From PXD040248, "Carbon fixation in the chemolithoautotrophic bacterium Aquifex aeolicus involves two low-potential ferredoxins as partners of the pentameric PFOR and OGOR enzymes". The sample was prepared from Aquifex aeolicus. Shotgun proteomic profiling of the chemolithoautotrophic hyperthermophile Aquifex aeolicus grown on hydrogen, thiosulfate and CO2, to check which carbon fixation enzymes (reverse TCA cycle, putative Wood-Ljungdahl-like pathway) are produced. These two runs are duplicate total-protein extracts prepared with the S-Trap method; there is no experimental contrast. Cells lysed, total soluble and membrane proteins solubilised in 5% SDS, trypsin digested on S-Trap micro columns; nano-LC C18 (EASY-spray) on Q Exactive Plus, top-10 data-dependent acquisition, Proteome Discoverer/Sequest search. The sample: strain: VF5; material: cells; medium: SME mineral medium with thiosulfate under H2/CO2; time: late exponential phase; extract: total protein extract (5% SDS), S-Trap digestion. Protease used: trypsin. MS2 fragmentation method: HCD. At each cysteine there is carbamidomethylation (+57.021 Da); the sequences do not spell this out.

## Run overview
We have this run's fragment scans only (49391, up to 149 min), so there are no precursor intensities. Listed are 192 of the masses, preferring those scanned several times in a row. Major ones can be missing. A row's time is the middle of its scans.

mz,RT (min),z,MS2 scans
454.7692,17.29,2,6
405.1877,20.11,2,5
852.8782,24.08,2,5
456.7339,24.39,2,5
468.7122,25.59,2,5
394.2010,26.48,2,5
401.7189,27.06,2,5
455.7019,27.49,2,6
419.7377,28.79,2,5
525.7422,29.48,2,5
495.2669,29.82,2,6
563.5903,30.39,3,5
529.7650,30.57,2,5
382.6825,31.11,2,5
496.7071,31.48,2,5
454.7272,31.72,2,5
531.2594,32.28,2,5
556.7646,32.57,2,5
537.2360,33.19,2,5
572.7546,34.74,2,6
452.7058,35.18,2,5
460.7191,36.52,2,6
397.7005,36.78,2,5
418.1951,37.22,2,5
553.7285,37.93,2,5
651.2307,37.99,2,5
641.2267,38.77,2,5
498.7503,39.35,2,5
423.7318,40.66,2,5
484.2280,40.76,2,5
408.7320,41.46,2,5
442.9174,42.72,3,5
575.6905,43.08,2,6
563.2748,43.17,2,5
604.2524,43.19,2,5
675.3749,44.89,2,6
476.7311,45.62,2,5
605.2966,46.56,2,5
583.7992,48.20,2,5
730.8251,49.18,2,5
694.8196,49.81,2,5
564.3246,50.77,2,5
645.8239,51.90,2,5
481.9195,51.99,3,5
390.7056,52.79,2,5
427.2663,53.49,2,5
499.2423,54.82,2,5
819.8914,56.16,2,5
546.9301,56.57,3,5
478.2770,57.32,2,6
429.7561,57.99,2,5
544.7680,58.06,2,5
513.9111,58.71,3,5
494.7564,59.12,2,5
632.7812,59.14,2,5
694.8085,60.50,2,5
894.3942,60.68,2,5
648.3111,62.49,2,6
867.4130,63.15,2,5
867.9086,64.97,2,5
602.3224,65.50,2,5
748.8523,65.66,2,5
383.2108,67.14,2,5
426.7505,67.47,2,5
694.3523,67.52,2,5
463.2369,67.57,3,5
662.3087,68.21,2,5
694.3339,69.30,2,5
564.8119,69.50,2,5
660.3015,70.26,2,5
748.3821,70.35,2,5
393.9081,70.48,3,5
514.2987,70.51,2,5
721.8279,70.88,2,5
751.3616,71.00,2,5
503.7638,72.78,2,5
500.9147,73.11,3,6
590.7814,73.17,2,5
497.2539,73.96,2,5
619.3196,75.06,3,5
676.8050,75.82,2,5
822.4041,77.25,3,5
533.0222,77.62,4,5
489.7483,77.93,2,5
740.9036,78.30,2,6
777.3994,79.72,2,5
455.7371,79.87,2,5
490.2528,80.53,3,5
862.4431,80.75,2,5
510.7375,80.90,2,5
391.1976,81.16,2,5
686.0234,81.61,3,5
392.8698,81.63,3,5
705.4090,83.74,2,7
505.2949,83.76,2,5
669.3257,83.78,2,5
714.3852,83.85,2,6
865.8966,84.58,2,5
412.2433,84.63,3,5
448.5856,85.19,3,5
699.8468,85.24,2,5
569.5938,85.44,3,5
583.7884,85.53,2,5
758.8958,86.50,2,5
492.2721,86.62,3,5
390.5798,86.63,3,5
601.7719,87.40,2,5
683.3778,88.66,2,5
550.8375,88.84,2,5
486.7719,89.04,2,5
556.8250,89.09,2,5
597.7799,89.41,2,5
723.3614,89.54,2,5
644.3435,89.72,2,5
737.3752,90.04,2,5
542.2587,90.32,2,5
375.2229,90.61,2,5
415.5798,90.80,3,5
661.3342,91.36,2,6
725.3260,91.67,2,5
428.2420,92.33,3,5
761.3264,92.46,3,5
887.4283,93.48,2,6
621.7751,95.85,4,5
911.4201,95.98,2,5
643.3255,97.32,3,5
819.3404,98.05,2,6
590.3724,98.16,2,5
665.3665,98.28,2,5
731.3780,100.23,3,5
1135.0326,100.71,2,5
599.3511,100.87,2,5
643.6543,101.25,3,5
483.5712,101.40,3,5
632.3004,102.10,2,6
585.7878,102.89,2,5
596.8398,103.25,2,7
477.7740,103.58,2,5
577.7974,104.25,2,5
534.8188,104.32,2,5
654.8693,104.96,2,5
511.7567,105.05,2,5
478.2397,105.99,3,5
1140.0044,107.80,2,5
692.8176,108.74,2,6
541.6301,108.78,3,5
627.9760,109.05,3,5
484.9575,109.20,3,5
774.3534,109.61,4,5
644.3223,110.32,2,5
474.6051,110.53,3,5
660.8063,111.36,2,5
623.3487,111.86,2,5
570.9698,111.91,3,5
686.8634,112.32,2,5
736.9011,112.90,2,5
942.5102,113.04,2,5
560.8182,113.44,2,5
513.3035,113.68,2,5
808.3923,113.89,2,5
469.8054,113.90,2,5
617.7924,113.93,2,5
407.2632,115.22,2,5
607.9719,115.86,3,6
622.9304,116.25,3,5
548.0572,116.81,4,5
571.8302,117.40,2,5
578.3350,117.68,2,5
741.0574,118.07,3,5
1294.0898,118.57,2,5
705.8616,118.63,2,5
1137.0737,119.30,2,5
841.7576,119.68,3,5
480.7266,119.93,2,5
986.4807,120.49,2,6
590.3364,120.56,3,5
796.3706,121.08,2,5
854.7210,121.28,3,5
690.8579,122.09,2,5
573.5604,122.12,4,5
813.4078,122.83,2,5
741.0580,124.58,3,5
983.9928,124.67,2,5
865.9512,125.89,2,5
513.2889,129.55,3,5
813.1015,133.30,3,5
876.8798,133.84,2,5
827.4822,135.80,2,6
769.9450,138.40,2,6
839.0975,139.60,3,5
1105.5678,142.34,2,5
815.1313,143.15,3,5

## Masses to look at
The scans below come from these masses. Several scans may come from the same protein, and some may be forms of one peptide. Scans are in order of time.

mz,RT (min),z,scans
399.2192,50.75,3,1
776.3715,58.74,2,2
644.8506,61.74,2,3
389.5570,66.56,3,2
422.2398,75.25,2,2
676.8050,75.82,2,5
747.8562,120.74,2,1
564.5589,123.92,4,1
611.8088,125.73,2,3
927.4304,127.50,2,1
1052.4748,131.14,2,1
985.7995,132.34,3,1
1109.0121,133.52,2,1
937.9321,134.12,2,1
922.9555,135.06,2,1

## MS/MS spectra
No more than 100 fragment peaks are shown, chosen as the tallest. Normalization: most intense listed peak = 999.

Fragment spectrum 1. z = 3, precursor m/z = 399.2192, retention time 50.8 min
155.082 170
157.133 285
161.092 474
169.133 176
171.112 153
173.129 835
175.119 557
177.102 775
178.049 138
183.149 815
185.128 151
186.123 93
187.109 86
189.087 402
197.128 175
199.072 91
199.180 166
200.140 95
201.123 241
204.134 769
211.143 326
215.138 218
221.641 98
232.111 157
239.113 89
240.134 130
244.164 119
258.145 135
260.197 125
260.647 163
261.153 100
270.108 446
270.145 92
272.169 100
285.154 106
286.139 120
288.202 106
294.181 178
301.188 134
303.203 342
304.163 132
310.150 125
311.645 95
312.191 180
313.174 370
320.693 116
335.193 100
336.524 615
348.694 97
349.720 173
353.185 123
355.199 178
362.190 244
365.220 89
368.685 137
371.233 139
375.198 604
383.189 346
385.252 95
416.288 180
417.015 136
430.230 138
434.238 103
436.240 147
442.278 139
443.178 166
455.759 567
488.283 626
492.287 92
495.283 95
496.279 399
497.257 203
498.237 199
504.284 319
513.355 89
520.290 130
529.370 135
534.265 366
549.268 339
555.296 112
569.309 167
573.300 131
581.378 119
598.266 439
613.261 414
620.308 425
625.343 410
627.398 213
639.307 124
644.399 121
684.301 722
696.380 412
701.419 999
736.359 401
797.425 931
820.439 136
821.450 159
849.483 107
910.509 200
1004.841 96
Ions assigned:
- 161.092: a2
- 175.119: y1
- 189.087: b2
- 258.145: a3
- 286.139: b3
- 294.181: int TPL-H2O
- 304.163: y2
- 310.150: int TAH
- 312.191: int TPL
- 313.174: y5(2+)
- 336.524: y9(3+)
- 348.694: y6(2+)
- 375.198: y3
- 455.759: y8(2+)
- 488.283: y4
- 495.283: y9-H2O(2+)
- 504.284: y9(2+)
- 520.290: int PLTAH
- 625.343: y5
- 696.380: y6
- 797.425: y7
- 821.450: b8
- 910.509: y8
First choice: STPLTAHIAER
Probability correct: 99%
Alternative assignments: none close

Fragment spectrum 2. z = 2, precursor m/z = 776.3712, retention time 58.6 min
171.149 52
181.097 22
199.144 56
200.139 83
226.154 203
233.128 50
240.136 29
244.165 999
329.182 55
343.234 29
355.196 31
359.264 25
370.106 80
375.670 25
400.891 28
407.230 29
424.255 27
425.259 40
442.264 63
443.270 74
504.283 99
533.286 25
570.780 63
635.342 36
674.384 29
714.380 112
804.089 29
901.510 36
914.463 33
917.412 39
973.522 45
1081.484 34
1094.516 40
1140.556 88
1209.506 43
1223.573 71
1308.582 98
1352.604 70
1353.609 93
Ions assigned:
- 200.139: b2
- 226.154: y2-H2O
- 244.165: y2
- 329.182: b3
- 343.234: y3
- 635.342: y5
- 917.412: b8
- 1094.516: y9
- 1209.506: b10
- 1223.573: y10
- 1308.582: b11
- 1352.604: y11
- 1353.609: y11+i
First choice: AKEEGCEIYEVPK
Probability correct: 99%
Alternative assignments: none close

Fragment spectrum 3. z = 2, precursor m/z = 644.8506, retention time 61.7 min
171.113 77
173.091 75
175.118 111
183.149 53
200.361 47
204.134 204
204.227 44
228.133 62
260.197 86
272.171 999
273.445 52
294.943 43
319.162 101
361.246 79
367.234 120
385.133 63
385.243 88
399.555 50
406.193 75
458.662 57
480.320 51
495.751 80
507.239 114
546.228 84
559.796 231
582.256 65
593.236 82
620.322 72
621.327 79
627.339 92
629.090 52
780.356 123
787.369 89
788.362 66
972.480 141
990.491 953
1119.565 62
Ions assigned:
- 171.113: b2
- 204.134: y2
- 319.162: y3
- 406.193: y4
- 495.751: y9(2+)
- 507.239: y5
- 559.796: y10(2+)
- 620.322: y6
- 780.356: y7
- 972.480: y9-H2O
- 990.491: y9
First choice: GIKPLCITSN[Deamidated]GK
Probability correct: 98%
Alternative assignments: none close

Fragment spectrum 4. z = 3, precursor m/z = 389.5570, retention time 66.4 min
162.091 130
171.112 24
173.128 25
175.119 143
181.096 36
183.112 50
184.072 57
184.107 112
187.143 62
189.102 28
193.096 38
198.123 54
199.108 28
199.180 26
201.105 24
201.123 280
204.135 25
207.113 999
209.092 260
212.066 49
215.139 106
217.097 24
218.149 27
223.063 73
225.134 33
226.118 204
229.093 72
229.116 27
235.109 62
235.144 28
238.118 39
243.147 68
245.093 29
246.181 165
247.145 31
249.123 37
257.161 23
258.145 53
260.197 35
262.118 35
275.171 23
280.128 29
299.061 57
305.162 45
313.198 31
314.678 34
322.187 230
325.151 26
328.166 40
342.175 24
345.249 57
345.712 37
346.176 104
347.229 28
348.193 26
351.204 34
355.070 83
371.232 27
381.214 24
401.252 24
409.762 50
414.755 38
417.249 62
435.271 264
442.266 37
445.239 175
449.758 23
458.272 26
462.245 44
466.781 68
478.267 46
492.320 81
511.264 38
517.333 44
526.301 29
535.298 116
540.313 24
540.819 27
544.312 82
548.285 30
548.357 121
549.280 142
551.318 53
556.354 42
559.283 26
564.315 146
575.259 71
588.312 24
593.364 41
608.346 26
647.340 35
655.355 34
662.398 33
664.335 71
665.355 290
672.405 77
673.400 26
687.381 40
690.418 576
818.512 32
Ions assigned:
- 173.128: y3(2+)
- 207.113: a2
- 217.097: b2-H2O
- 235.109: b2
- 246.181: y2
- 328.166: int PTF-H2O
- 345.249: y3
- 345.712: y6(2+)
- 346.176: int PTF
- 348.193: int TFV
- 409.762: y7(2+)
- 458.272: y8-NH3(2+)
- 466.781: y8(2+)
- 492.320: y4
- 540.313: y9(2+)
- 540.819: y9(2+)+i
- 544.312: int PTFVV
- 593.364: y5
- 672.405: y6-H2O
- 690.418: y6
- 818.512: y7
First choice: SFNKPTFVVK
Probability correct: 99%
Alternative assignments: none close

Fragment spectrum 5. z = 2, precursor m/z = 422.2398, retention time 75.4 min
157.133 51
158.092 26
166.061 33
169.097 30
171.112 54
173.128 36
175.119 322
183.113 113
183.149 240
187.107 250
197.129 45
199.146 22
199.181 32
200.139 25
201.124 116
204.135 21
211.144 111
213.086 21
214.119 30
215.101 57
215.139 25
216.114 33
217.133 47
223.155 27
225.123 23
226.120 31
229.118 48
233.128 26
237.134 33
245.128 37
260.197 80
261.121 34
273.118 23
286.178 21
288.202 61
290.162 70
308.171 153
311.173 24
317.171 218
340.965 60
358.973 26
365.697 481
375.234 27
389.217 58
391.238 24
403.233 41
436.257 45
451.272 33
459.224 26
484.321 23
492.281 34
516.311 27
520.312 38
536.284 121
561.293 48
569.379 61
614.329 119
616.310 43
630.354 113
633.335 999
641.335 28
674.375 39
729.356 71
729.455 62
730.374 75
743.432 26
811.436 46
Ions assigned:
- 158.092: y1-NH3
- 175.119: y1
- 183.149: a2
- 187.107: int VD-CO
- 211.144: b2
- 215.101: int VD
- 217.133: int PF-CO
- 245.128: int PF
- 273.118: y2-NH3
- 317.171: y5(2+)
- 365.697: y6(2+)
- 389.217: y3
- 459.224: int PFVD
- 536.284: y4
- 616.310: y5-NH3
- 633.335: y5
First choice: LPPFVDR
Probability correct: 98%
Alternative assignments: none close

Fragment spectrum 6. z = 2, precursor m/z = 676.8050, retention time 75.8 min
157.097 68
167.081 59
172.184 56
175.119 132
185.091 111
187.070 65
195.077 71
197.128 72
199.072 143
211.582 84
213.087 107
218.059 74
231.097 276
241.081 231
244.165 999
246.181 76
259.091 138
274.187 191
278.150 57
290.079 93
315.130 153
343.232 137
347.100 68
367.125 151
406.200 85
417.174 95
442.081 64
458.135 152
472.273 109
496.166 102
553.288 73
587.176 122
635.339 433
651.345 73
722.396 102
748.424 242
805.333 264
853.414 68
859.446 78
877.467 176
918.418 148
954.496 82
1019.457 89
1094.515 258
Against scan 2, the neutral mass is about 199.13 Da lighter. The peaks in common include scan 2's y2, y3, y5 and y9.
Ions assigned:
- 187.070: int EG
- 197.128: int VP
- 218.059: int GC
- 231.097: a2
- 241.081: b2-H2O
- 244.165: y2
- 259.091: b2
- 290.079: int CE
- 343.232: y3
- 347.100: int EGC
- 458.135: b4-H2O
- 472.273: y4
- 587.176: b5-H2O
- 635.339: y5
- 748.424: y6
- 859.446: y7-H2O
- 877.467: y7
- 1094.515: y9
First choice: EEGCEIYEVPK
Probability correct: 99%
Alternative assignments: none close

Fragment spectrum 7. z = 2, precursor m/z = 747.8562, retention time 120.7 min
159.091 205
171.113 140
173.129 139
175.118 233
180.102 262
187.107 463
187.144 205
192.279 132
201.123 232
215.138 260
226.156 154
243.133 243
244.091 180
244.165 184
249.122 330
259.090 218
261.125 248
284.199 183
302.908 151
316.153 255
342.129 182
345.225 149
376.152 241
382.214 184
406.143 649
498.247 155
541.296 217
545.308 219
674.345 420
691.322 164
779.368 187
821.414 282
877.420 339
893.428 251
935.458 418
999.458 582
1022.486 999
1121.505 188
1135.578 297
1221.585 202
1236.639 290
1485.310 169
Ions assigned:
- 175.118: y1
- 259.090: b2
- 342.129: b3-H2O
- 345.225: y3
- 545.308: y5
- 674.345: y6
- 821.414: y7
- 935.458: y8
- 1022.486: y9
- 1135.578: y10
- 1236.639: y11
First choice: EETLSNFEEAIGR
Probability correct: 99%
Alternative assignments: none close

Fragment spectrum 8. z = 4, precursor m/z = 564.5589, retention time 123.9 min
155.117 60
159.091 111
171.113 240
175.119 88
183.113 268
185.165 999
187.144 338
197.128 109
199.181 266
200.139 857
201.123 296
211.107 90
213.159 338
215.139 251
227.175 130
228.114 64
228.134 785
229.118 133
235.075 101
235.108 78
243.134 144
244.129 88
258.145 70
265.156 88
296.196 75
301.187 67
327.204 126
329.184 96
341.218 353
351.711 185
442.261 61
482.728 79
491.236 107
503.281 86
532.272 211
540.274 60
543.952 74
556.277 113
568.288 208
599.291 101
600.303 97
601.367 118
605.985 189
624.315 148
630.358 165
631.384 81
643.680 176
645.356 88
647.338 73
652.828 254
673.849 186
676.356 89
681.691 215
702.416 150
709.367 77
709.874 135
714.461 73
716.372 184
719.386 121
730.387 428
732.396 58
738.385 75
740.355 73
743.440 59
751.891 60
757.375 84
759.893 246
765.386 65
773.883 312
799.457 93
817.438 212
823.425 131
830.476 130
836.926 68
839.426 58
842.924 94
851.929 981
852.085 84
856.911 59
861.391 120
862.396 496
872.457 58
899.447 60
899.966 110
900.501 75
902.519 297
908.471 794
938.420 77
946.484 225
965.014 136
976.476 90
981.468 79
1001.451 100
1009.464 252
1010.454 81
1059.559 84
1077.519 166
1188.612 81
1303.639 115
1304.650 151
Ions assigned:
- 185.165: a2
- 213.159: b2
- 327.204: b3
- 329.184: int AKE
- 341.218: int LNL
- 351.711: y6(2+)
- 503.281: y4
- 568.288: y15(3+)
- 605.985: y16(3+)
- 631.384: y5
- 643.680: y17(3+)
- 681.691: y18(3+)
- 702.416: y6
- 716.372: y12(2+)
- 719.386: y19(3+)
- 773.883: y13(2+)
- 817.438: y7
- 823.425: y14(2+)
- 842.924: y15-H2O(2+)
- 851.929: y15(2+)
- 899.966: y16-NH3(2+)
- 908.471: y16(2+)
- 946.484: y8
- 965.014: y17(2+)
- 1059.559: y9
- 1188.612: y10
- 1303.639: y11
- 1304.650: y11+i
First choice: VLNLLGVDKDELEDAKENLK
Probability correct: 99%
Alternative assignments: none close

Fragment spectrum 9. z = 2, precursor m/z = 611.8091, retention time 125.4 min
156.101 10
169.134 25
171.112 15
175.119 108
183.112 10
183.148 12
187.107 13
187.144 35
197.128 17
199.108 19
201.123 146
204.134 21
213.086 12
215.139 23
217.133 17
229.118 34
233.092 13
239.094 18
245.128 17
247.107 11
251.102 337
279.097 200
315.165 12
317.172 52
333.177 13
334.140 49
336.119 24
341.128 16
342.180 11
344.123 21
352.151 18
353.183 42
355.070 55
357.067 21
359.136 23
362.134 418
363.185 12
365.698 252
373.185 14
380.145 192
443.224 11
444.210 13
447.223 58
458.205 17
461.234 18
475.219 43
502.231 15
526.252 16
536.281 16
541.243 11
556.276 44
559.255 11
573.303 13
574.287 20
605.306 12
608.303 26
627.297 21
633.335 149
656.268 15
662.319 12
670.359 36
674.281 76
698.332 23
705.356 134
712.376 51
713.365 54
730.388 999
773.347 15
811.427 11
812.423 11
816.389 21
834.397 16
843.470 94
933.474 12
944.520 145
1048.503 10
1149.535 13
Compared with scan 5, the neutral mass is about 379.14 Da heavier. Shared peaks include scan 5's y1, y4, y5, y5(2+) and y6(2+).
Ions assigned:
- 175.119: y1
- 187.144: int TL-CO
- 197.128: int TL-H2O
- 215.139: int TL
- 217.133: int PF-CO
- 245.128: int PF
- 251.102: a2
- 279.097: b2
- 317.172: y5(2+)
- 342.180: int PPF
- 352.151: a3
- 362.134: b3-H2O
- 365.698: y6(2+)
- 380.145: b3
- 475.219: b4-H2O
- 536.281: y4
- 556.276: int PPFVD
- 633.335: y5
- 712.376: y6-H2O
- 713.365: y6-NH3
- 730.388: y6
- 816.389: b7-H2O
- 834.397: b7
- 843.470: y7
- 933.474: b8
- 944.520: y8
- 1048.503: b9
First choice: DYTLPPFVDR
Probability correct: 99%
Alternative assignments: none close

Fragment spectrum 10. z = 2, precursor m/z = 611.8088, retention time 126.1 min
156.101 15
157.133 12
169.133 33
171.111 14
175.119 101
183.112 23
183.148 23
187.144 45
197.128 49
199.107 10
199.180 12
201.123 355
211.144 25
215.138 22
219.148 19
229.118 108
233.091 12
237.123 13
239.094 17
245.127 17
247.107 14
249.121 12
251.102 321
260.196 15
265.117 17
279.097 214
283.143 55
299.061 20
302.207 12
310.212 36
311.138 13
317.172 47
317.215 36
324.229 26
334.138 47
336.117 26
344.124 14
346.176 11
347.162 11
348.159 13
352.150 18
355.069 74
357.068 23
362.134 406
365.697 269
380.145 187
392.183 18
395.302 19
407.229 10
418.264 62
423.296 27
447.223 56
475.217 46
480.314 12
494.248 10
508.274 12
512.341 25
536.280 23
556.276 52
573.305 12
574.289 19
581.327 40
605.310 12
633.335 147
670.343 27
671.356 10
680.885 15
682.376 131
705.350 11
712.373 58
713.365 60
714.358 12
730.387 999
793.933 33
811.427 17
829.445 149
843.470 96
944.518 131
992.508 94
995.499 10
Same precursor as scan 9. The peaks in common include that scan's y1, y4, y5, y5(2+), y6, y6(2+), y7 and y8.
Ions assigned:
- 175.119: y1
- 183.148: int LP-CO
- 187.144: int TL-CO
- 197.128: int TL-H2O
- 211.144: int LP
- 215.138: int TL
- 237.123: int YT-CO
- 245.127: int PF
- 247.107: int YT-H2O
- 251.102: a2
- 265.117: int YT
- 279.097: b2
- 317.172: y5(2+)
- 352.150: a3
- 362.134: b3-H2O
- 365.697: y6(2+)
- 380.145: b3
- 475.217: b4-H2O
- 536.280: y4
- 556.276: int PPFVD
- 633.335: y5
- 712.373: y6-H2O
- 713.365: y6-NH3
- 730.387: y6
- 843.470: y7
- 944.518: y8
First choice: DYTLPPFVDR
Probability correct: 99%
Alternative assignments: none close

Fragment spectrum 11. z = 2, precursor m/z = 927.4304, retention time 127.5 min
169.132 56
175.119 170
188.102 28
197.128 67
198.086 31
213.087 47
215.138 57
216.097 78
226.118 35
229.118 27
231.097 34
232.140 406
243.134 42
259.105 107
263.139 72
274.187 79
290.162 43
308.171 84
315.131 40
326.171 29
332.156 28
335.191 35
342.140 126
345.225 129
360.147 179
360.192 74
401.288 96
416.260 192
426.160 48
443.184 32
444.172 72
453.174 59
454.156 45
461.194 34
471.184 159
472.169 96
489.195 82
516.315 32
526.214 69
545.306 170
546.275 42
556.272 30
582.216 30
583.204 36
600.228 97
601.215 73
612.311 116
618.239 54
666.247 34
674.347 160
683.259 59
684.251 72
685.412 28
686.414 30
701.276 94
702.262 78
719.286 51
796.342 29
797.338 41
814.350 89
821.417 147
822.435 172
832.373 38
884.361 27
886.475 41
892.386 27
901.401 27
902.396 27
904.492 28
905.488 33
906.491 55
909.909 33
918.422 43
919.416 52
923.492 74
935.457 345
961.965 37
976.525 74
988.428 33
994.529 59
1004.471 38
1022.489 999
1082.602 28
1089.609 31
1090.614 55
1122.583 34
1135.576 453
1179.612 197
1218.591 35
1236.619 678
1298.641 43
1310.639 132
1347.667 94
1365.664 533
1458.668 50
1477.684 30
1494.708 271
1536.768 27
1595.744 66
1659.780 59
Relative to scan 7, this peptide measures about 359.15 Da heavier. The peaks in common include that scan's y3, y5, y6, y7, y8, y9, y10 and y11. Moved by the same mass: that scan's b2 to 618.239 (b6 here).
Ions assigned:
- 175.119: y1
- 188.102: int NT-CO
- 197.128: int TL-H2O
- 198.086: int NT-H2O
- 213.087: int TE-H2O
- 215.138: int TL
- 216.097: int NT
- 231.097: int TE
- 232.140: y2
- 259.105: b3
- 332.156: a4
- 342.140: b4-H2O
- 345.225: y3
- 360.147: b4
- 416.260: y4
- 471.184: b5-H2O
- 472.169: b5-NH3
- 489.195: b5
- 545.306: y5
- 600.228: b6-H2O
- 601.215: b6-NH3
- 618.239: b6
- 674.347: y6
- 701.276: b7-H2O
- 702.262: b7-NH3
- 719.286: b7
- 814.350: b8-H2O
- 821.417: y7
- 832.373: b8
- 901.401: b9-H2O
- 918.422: parent-H2O(2+)
- 935.457: y8
- 1004.471: y9-H2O
- 1022.489: y9
- 1135.576: y10
- 1236.619: y11
- 1347.667: y12-H2O
- 1365.664: y12
- 1477.684: y13-NH3
- 1494.708: y13
- 1595.744: y14
First choice: SGNTEETLSNFEEAIGR
Probability correct: 99%
Alternative assignments: none close

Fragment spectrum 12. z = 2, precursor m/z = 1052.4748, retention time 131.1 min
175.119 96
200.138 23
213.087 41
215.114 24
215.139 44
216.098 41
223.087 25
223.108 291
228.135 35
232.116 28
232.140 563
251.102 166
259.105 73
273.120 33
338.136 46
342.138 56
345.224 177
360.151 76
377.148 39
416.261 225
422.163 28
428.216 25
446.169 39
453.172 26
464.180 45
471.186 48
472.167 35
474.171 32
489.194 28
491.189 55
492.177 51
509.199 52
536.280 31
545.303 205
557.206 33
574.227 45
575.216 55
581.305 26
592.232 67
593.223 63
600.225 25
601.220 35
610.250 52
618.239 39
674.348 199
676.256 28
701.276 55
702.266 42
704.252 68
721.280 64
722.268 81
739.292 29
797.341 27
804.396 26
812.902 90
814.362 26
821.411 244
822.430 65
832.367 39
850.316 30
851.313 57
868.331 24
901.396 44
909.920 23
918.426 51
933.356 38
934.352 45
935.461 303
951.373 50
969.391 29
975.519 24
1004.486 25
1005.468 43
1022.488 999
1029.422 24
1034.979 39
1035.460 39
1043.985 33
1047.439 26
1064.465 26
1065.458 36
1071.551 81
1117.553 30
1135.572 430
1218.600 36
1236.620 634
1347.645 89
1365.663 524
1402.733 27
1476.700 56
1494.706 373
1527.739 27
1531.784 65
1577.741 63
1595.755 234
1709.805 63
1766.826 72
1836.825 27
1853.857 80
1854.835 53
Compared with scan 11, the neutral mass is about 250.09 Da heavier. Recurring here: that scan's y7, y8, y9, y10, y11, y12, y13 and y14. Moved by the same mass: that scan's b3 to 509.199 (b5 here), b4 to 610.250 (b6 here), b5 to 739.292 (b7 here), b6 to 868.331 (b8 here).
Ions assigned:
- 175.119: y1
- 215.114: y2-NH3
- 215.139: int TL
- 216.098: int NT
- 223.108: a2
- 232.140: y2
- 251.102: b2
- 259.105: int SGN
- 273.120: int GNT
- 338.136: b3
- 345.224: y3
- 360.151: int SGNT
- 377.148: b4-H2O
- 416.261: y4
- 422.163: int YSGN
- 491.189: b5-H2O
- 492.177: b5-NH3
- 509.199: b5
- 545.303: y5
- 592.232: b6-H2O
- 593.223: b6-NH3
- 610.250: b6
- 674.348: y6
- 721.280: b7-H2O
- 722.268: b7-NH3
- 739.292: b7
- 804.396: y7-NH3
- 821.411: y7
- 850.316: b8-H2O
- 851.313: b8-NH3
- 868.331: b8
- 918.426: y8-NH3
- 935.461: y8
- 951.373: b9-H2O
- 1004.486: y9-H2O
- 1005.468: y9-NH3
- 1022.488: y9
- 1117.553: y10-H2O
- 1135.572: y10
- 1218.600: y11-H2O
- 1236.620: y11
- 1347.645: y12-H2O
- 1365.663: y12
- 1476.700: y13-H2O
- 1494.706: y13
- 1577.741: y14-H2O
- 1595.755: y14
- 1709.805: y15
- 1766.826: y16
- 1836.825: y17-NH3
- 1853.857: y17
First choice: SYSGNTEETLSNFEEAIGR
Probability correct: 99%
Alternative assignments: none close

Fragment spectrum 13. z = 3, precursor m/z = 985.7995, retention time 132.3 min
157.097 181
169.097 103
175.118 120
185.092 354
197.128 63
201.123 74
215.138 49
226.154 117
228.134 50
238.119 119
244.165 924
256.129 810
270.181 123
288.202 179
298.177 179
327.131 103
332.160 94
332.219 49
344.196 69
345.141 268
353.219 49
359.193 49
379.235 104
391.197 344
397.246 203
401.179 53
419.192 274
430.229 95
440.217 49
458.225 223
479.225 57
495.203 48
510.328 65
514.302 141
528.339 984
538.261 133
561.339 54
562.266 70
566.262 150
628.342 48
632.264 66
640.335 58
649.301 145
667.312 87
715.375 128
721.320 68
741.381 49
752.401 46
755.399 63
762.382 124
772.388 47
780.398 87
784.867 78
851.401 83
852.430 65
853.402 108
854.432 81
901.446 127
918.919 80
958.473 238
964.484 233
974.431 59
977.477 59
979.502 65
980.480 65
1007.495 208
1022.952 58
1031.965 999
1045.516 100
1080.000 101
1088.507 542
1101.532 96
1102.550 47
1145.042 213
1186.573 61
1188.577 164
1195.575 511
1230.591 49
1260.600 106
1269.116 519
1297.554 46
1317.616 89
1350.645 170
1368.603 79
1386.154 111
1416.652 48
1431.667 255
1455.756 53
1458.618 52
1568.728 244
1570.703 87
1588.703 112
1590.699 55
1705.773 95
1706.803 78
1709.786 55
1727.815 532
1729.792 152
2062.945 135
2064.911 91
Ions assigned:
- 157.097: a2
- 169.097: int PA
- 175.118: y1
- 185.092: b2
- 197.128: int TI-H2O
- 215.138: int TI
- 228.134: a3
- 238.119: b3-H2O
- 256.129: b3
- 288.202: y2
- 332.160: int PAY
- 391.197: a4
- 401.179: b4-H2O
- 419.192: b4
- 479.225: int PAYF
- 495.203: int PEMH
- 514.302: y4
- 566.262: b5
- 628.342: y5
- 632.264: int PEMHH
- 649.301: b6-H2O
- 667.312: b6
- 715.375: y6
- 752.401: a7
- 762.382: b7-H2O
- 780.398: b7
- 784.867: y13(2+)
- 853.402: y14(2+)
- 901.446: y7
- 918.919: y15(2+)
- 958.473: y8
- 974.431: y16-H2O(2+)
- 1022.952: y17-H2O(2+)
- 1031.965: y17(2+)
- 1080.000: y18-NH3(2+)
- 1088.507: y18(2+)
- 1145.042: y19(2+)
- 1186.573: y20-H2O(2+)
- 1188.577: y10
- 1195.575: y20(2+)
- 1260.600: y21-NH3(2+)
- 1269.116: y21(2+)
- 1317.616: y11
- 1350.645: y22(2+)
- 1386.154: y23(2+)
- 1431.667: y12
- 1568.728: y13
- 1705.773: y14
- 2062.945: y17
First choice: SPAYFTILPEMHHNEVMGWSNPELR
Probability correct: 99%
Alternative assignments: none close

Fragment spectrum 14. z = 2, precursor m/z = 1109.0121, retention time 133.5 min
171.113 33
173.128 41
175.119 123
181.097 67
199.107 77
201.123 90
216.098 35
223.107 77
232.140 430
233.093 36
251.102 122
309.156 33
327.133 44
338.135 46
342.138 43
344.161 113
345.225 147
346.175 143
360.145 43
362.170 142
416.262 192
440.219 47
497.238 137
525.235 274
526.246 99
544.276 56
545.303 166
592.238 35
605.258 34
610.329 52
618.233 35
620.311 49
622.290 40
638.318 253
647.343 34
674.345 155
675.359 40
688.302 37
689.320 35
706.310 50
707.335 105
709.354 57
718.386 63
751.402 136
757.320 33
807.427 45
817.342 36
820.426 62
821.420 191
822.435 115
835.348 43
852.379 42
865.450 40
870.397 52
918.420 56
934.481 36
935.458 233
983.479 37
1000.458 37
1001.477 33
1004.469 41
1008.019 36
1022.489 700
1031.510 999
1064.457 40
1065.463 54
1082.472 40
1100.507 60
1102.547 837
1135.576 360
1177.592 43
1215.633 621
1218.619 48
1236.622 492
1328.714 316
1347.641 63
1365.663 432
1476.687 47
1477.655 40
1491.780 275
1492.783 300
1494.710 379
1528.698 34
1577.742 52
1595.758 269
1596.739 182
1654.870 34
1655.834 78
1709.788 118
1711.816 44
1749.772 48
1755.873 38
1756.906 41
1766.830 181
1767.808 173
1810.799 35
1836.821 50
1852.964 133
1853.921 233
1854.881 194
Relative to scan 12, this peptide measures about 113.07 Da heavier. Recurring here: that scan's y9, y10, y11, y12, y13, y14, y15 and y16. Shifted by that mass: that scan's b7 to 852.379 (b8 here).
Ions assigned:
- 171.113: int IG
- 173.128: a2
- 175.119: y1
- 201.123: b2
- 216.098: int NT
- 223.107: int SY-CO
- 232.140: y2
- 233.093: int SY-H2O
- 251.102: int SY
- 338.135: int SYS
- 345.225: y3
- 346.175: b3-H2O
- 416.262: y4
- 545.303: y5
- 605.258: b6-NH3
- 622.290: b6
- 674.345: y6
- 706.310: b7-NH3
- 821.420: y7
- 835.348: b8-NH3
- 852.379: b8
- 935.458: y8
- 1000.458: y18-NH3(2+)
- 1004.469: y9-H2O
- 1022.489: y9
- 1064.457: b10-H2O
- 1082.472: b10
- 1100.507: parent-NH3(2+)
- 1135.576: y10
- 1218.619: y11-H2O
- 1236.622: y11
- 1347.641: y12-H2O
- 1365.663: y12
- 1476.687: y13-H2O
- 1494.710: y13
- 1577.742: y14-H2O
- 1595.758: y14
- 1709.788: y15
- 1766.830: y16
- 1836.821: y17-NH3
First choice: ISYSGNTEETLSNFEEAIGR
Probability correct: 90%
Alternative assignments: none close

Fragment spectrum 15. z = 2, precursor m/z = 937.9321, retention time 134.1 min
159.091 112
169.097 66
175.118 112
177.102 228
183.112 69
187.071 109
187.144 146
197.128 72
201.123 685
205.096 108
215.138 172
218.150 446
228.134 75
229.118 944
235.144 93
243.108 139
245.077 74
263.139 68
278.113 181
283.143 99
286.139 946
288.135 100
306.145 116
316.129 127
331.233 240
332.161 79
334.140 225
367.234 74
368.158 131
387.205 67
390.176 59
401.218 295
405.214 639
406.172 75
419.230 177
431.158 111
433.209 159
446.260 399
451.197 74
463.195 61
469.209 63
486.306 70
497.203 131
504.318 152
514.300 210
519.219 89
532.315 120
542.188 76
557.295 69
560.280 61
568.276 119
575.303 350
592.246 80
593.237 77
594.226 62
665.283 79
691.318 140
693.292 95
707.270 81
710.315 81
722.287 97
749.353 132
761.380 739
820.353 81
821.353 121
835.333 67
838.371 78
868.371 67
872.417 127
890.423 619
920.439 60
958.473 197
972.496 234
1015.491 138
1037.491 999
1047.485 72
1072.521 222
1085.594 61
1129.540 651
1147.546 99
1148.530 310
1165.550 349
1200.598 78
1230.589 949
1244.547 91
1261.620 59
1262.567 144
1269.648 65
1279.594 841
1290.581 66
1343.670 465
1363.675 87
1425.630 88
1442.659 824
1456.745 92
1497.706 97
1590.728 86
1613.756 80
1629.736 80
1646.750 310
Ions assigned:
- 159.091: imm(W)
- 177.102: int GF-CO
- 187.071: int EG
- 201.123: a2
- 205.096: int GF
- 218.150: y2
- 229.118: b2
- 243.108: int NQ
- 245.077: int ED
- 278.113: int YN
- 286.139: b3
- 288.135: int EW-CO
- 316.129: int EW
- 331.233: y3
- 334.140: int EGF
- 368.158: int GFY
- 390.176: int NQF
- 405.214: a4
- 406.172: int YNQ
- 431.158: int WED
- 433.209: b4
- 446.260: y4
- 463.195: int FEW
- 497.203: int EGFY
- 519.219: int NQFE
- 557.295: y5-H2O
- 575.303: y5
- 693.292: b6-NH3
- 710.315: b6
- 761.380: y6
- 820.353: b7-H2O
- 838.371: b7
- 872.417: y7-H2O
- 890.423: y7
- 1037.491: y8
- 1147.546: y9-H2O
- 1148.530: y9-NH3
- 1165.550: y9
- 1262.567: y10-NH3
- 1279.594: y10
- 1425.630: y11-NH3
- 1442.659: y11
- 1646.750: y13
First choice: VEGFYNQFEWEDIAK
Probability correct: 99%
Alternative assignments: none close

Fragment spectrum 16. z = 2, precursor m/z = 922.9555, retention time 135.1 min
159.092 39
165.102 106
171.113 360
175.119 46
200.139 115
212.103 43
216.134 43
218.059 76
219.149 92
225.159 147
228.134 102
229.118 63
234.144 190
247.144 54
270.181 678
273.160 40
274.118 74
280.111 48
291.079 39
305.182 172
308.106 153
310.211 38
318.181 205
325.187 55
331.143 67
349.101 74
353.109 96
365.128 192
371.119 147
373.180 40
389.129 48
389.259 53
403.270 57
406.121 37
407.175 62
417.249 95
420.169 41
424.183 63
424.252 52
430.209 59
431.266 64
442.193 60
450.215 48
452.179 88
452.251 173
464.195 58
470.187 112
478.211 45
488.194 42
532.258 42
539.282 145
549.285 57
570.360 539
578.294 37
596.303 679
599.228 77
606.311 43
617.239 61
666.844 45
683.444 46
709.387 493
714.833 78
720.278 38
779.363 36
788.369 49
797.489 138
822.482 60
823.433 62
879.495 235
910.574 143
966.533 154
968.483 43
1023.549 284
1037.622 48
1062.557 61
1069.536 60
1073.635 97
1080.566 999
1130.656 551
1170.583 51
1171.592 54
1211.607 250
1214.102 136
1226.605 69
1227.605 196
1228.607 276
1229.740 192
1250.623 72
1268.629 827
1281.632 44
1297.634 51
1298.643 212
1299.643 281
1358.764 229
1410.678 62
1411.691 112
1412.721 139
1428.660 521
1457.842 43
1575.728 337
Ions assigned:
- 171.113: b2
- 216.134: y2-H2O
- 218.059: int CG
- 219.149: int VF-CO
- 234.144: y2
- 247.144: int VF
- 270.181: b3
- 280.111: int FC-CO
- 305.182: y3
- 308.106: int FC
- 349.101: int CGM
- 365.128: int FCG
- 406.121: int CGMG
- 407.175: int VFC
- 417.249: b4
- 452.251: y4
- 464.195: int VFCG
- 539.282: y5
- 578.294: y6-H2O
- 596.303: y6
- 606.311: y13(2+)
- 709.387: y7
- 714.833: y15(2+)
- 779.363: y16-H2O(2+)
- 788.369: y16(2+)
- 879.495: y9
- 966.533: y10
- 1023.549: y11
- 1062.557: y12-H2O
- 1080.566: y12
- 1211.607: y13
- 1250.623: y14-H2O
- 1268.629: y14
- 1428.660: y15
- 1575.728: y16
First choice: GIVFCGMGGSGIIGSFASK
Probability correct: 99%
Alternative assignments: none close
Probably co-isolated: EDGSVEVGYINIPNLVK, 2+, precursor 923.48. Ions: b4 389.129, y5 570.360, b6 617.239, y6 683.444, y7 797.489, y8 910.574, y9 1073.635, y10 1130.656, y12 1358.764, y13 1457.842

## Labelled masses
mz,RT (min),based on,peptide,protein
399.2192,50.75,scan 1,STPLTAHIAER,aq_750
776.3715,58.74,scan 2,AKEEGCEIYEVPK,aq_750
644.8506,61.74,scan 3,GIKPLCITSN[Deamidated]GK,aq_750
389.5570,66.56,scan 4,SFNKPTFVVK,aq_750
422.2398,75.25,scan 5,LPPFVDR,aq_750
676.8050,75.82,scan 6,EEGCEIYEVPK,aq_750
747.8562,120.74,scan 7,EETLSNFEEAIGR,aq_750
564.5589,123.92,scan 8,VLNLLGVDKDELEDAKENLK,aq_750
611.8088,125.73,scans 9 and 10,DYTLPPFVDR,aq_750
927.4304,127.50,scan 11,SGNTEETLSNFEEAIGR,aq_750
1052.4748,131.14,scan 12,SYSGNTEETLSNFEEAIGR,aq_750
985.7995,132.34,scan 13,SPAYFTILPEMHHNEVMGWSNPELR,aq_750
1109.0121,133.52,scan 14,ISYSGNTEETLSNFEEAIGR,aq_750
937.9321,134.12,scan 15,VEGFYNQFEWEDIAK,aq_750
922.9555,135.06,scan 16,GIVFCGMGGSGIIGSFASK,aq_750

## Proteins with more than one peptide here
- Scans 1, 2, 3, 4, 5, 6, 7, 8, 9, 10, 11, 12, 13, 14, 15 and 16: 15 peptides of Bifunctional phosphoglucose/phosphomannose isomerase (aq_750, O66954). These scans cover residues 8-22, 29-47, 53-72, 79-110, 115-127, 142-161, 187-197 and 208-232 of its 320 residues.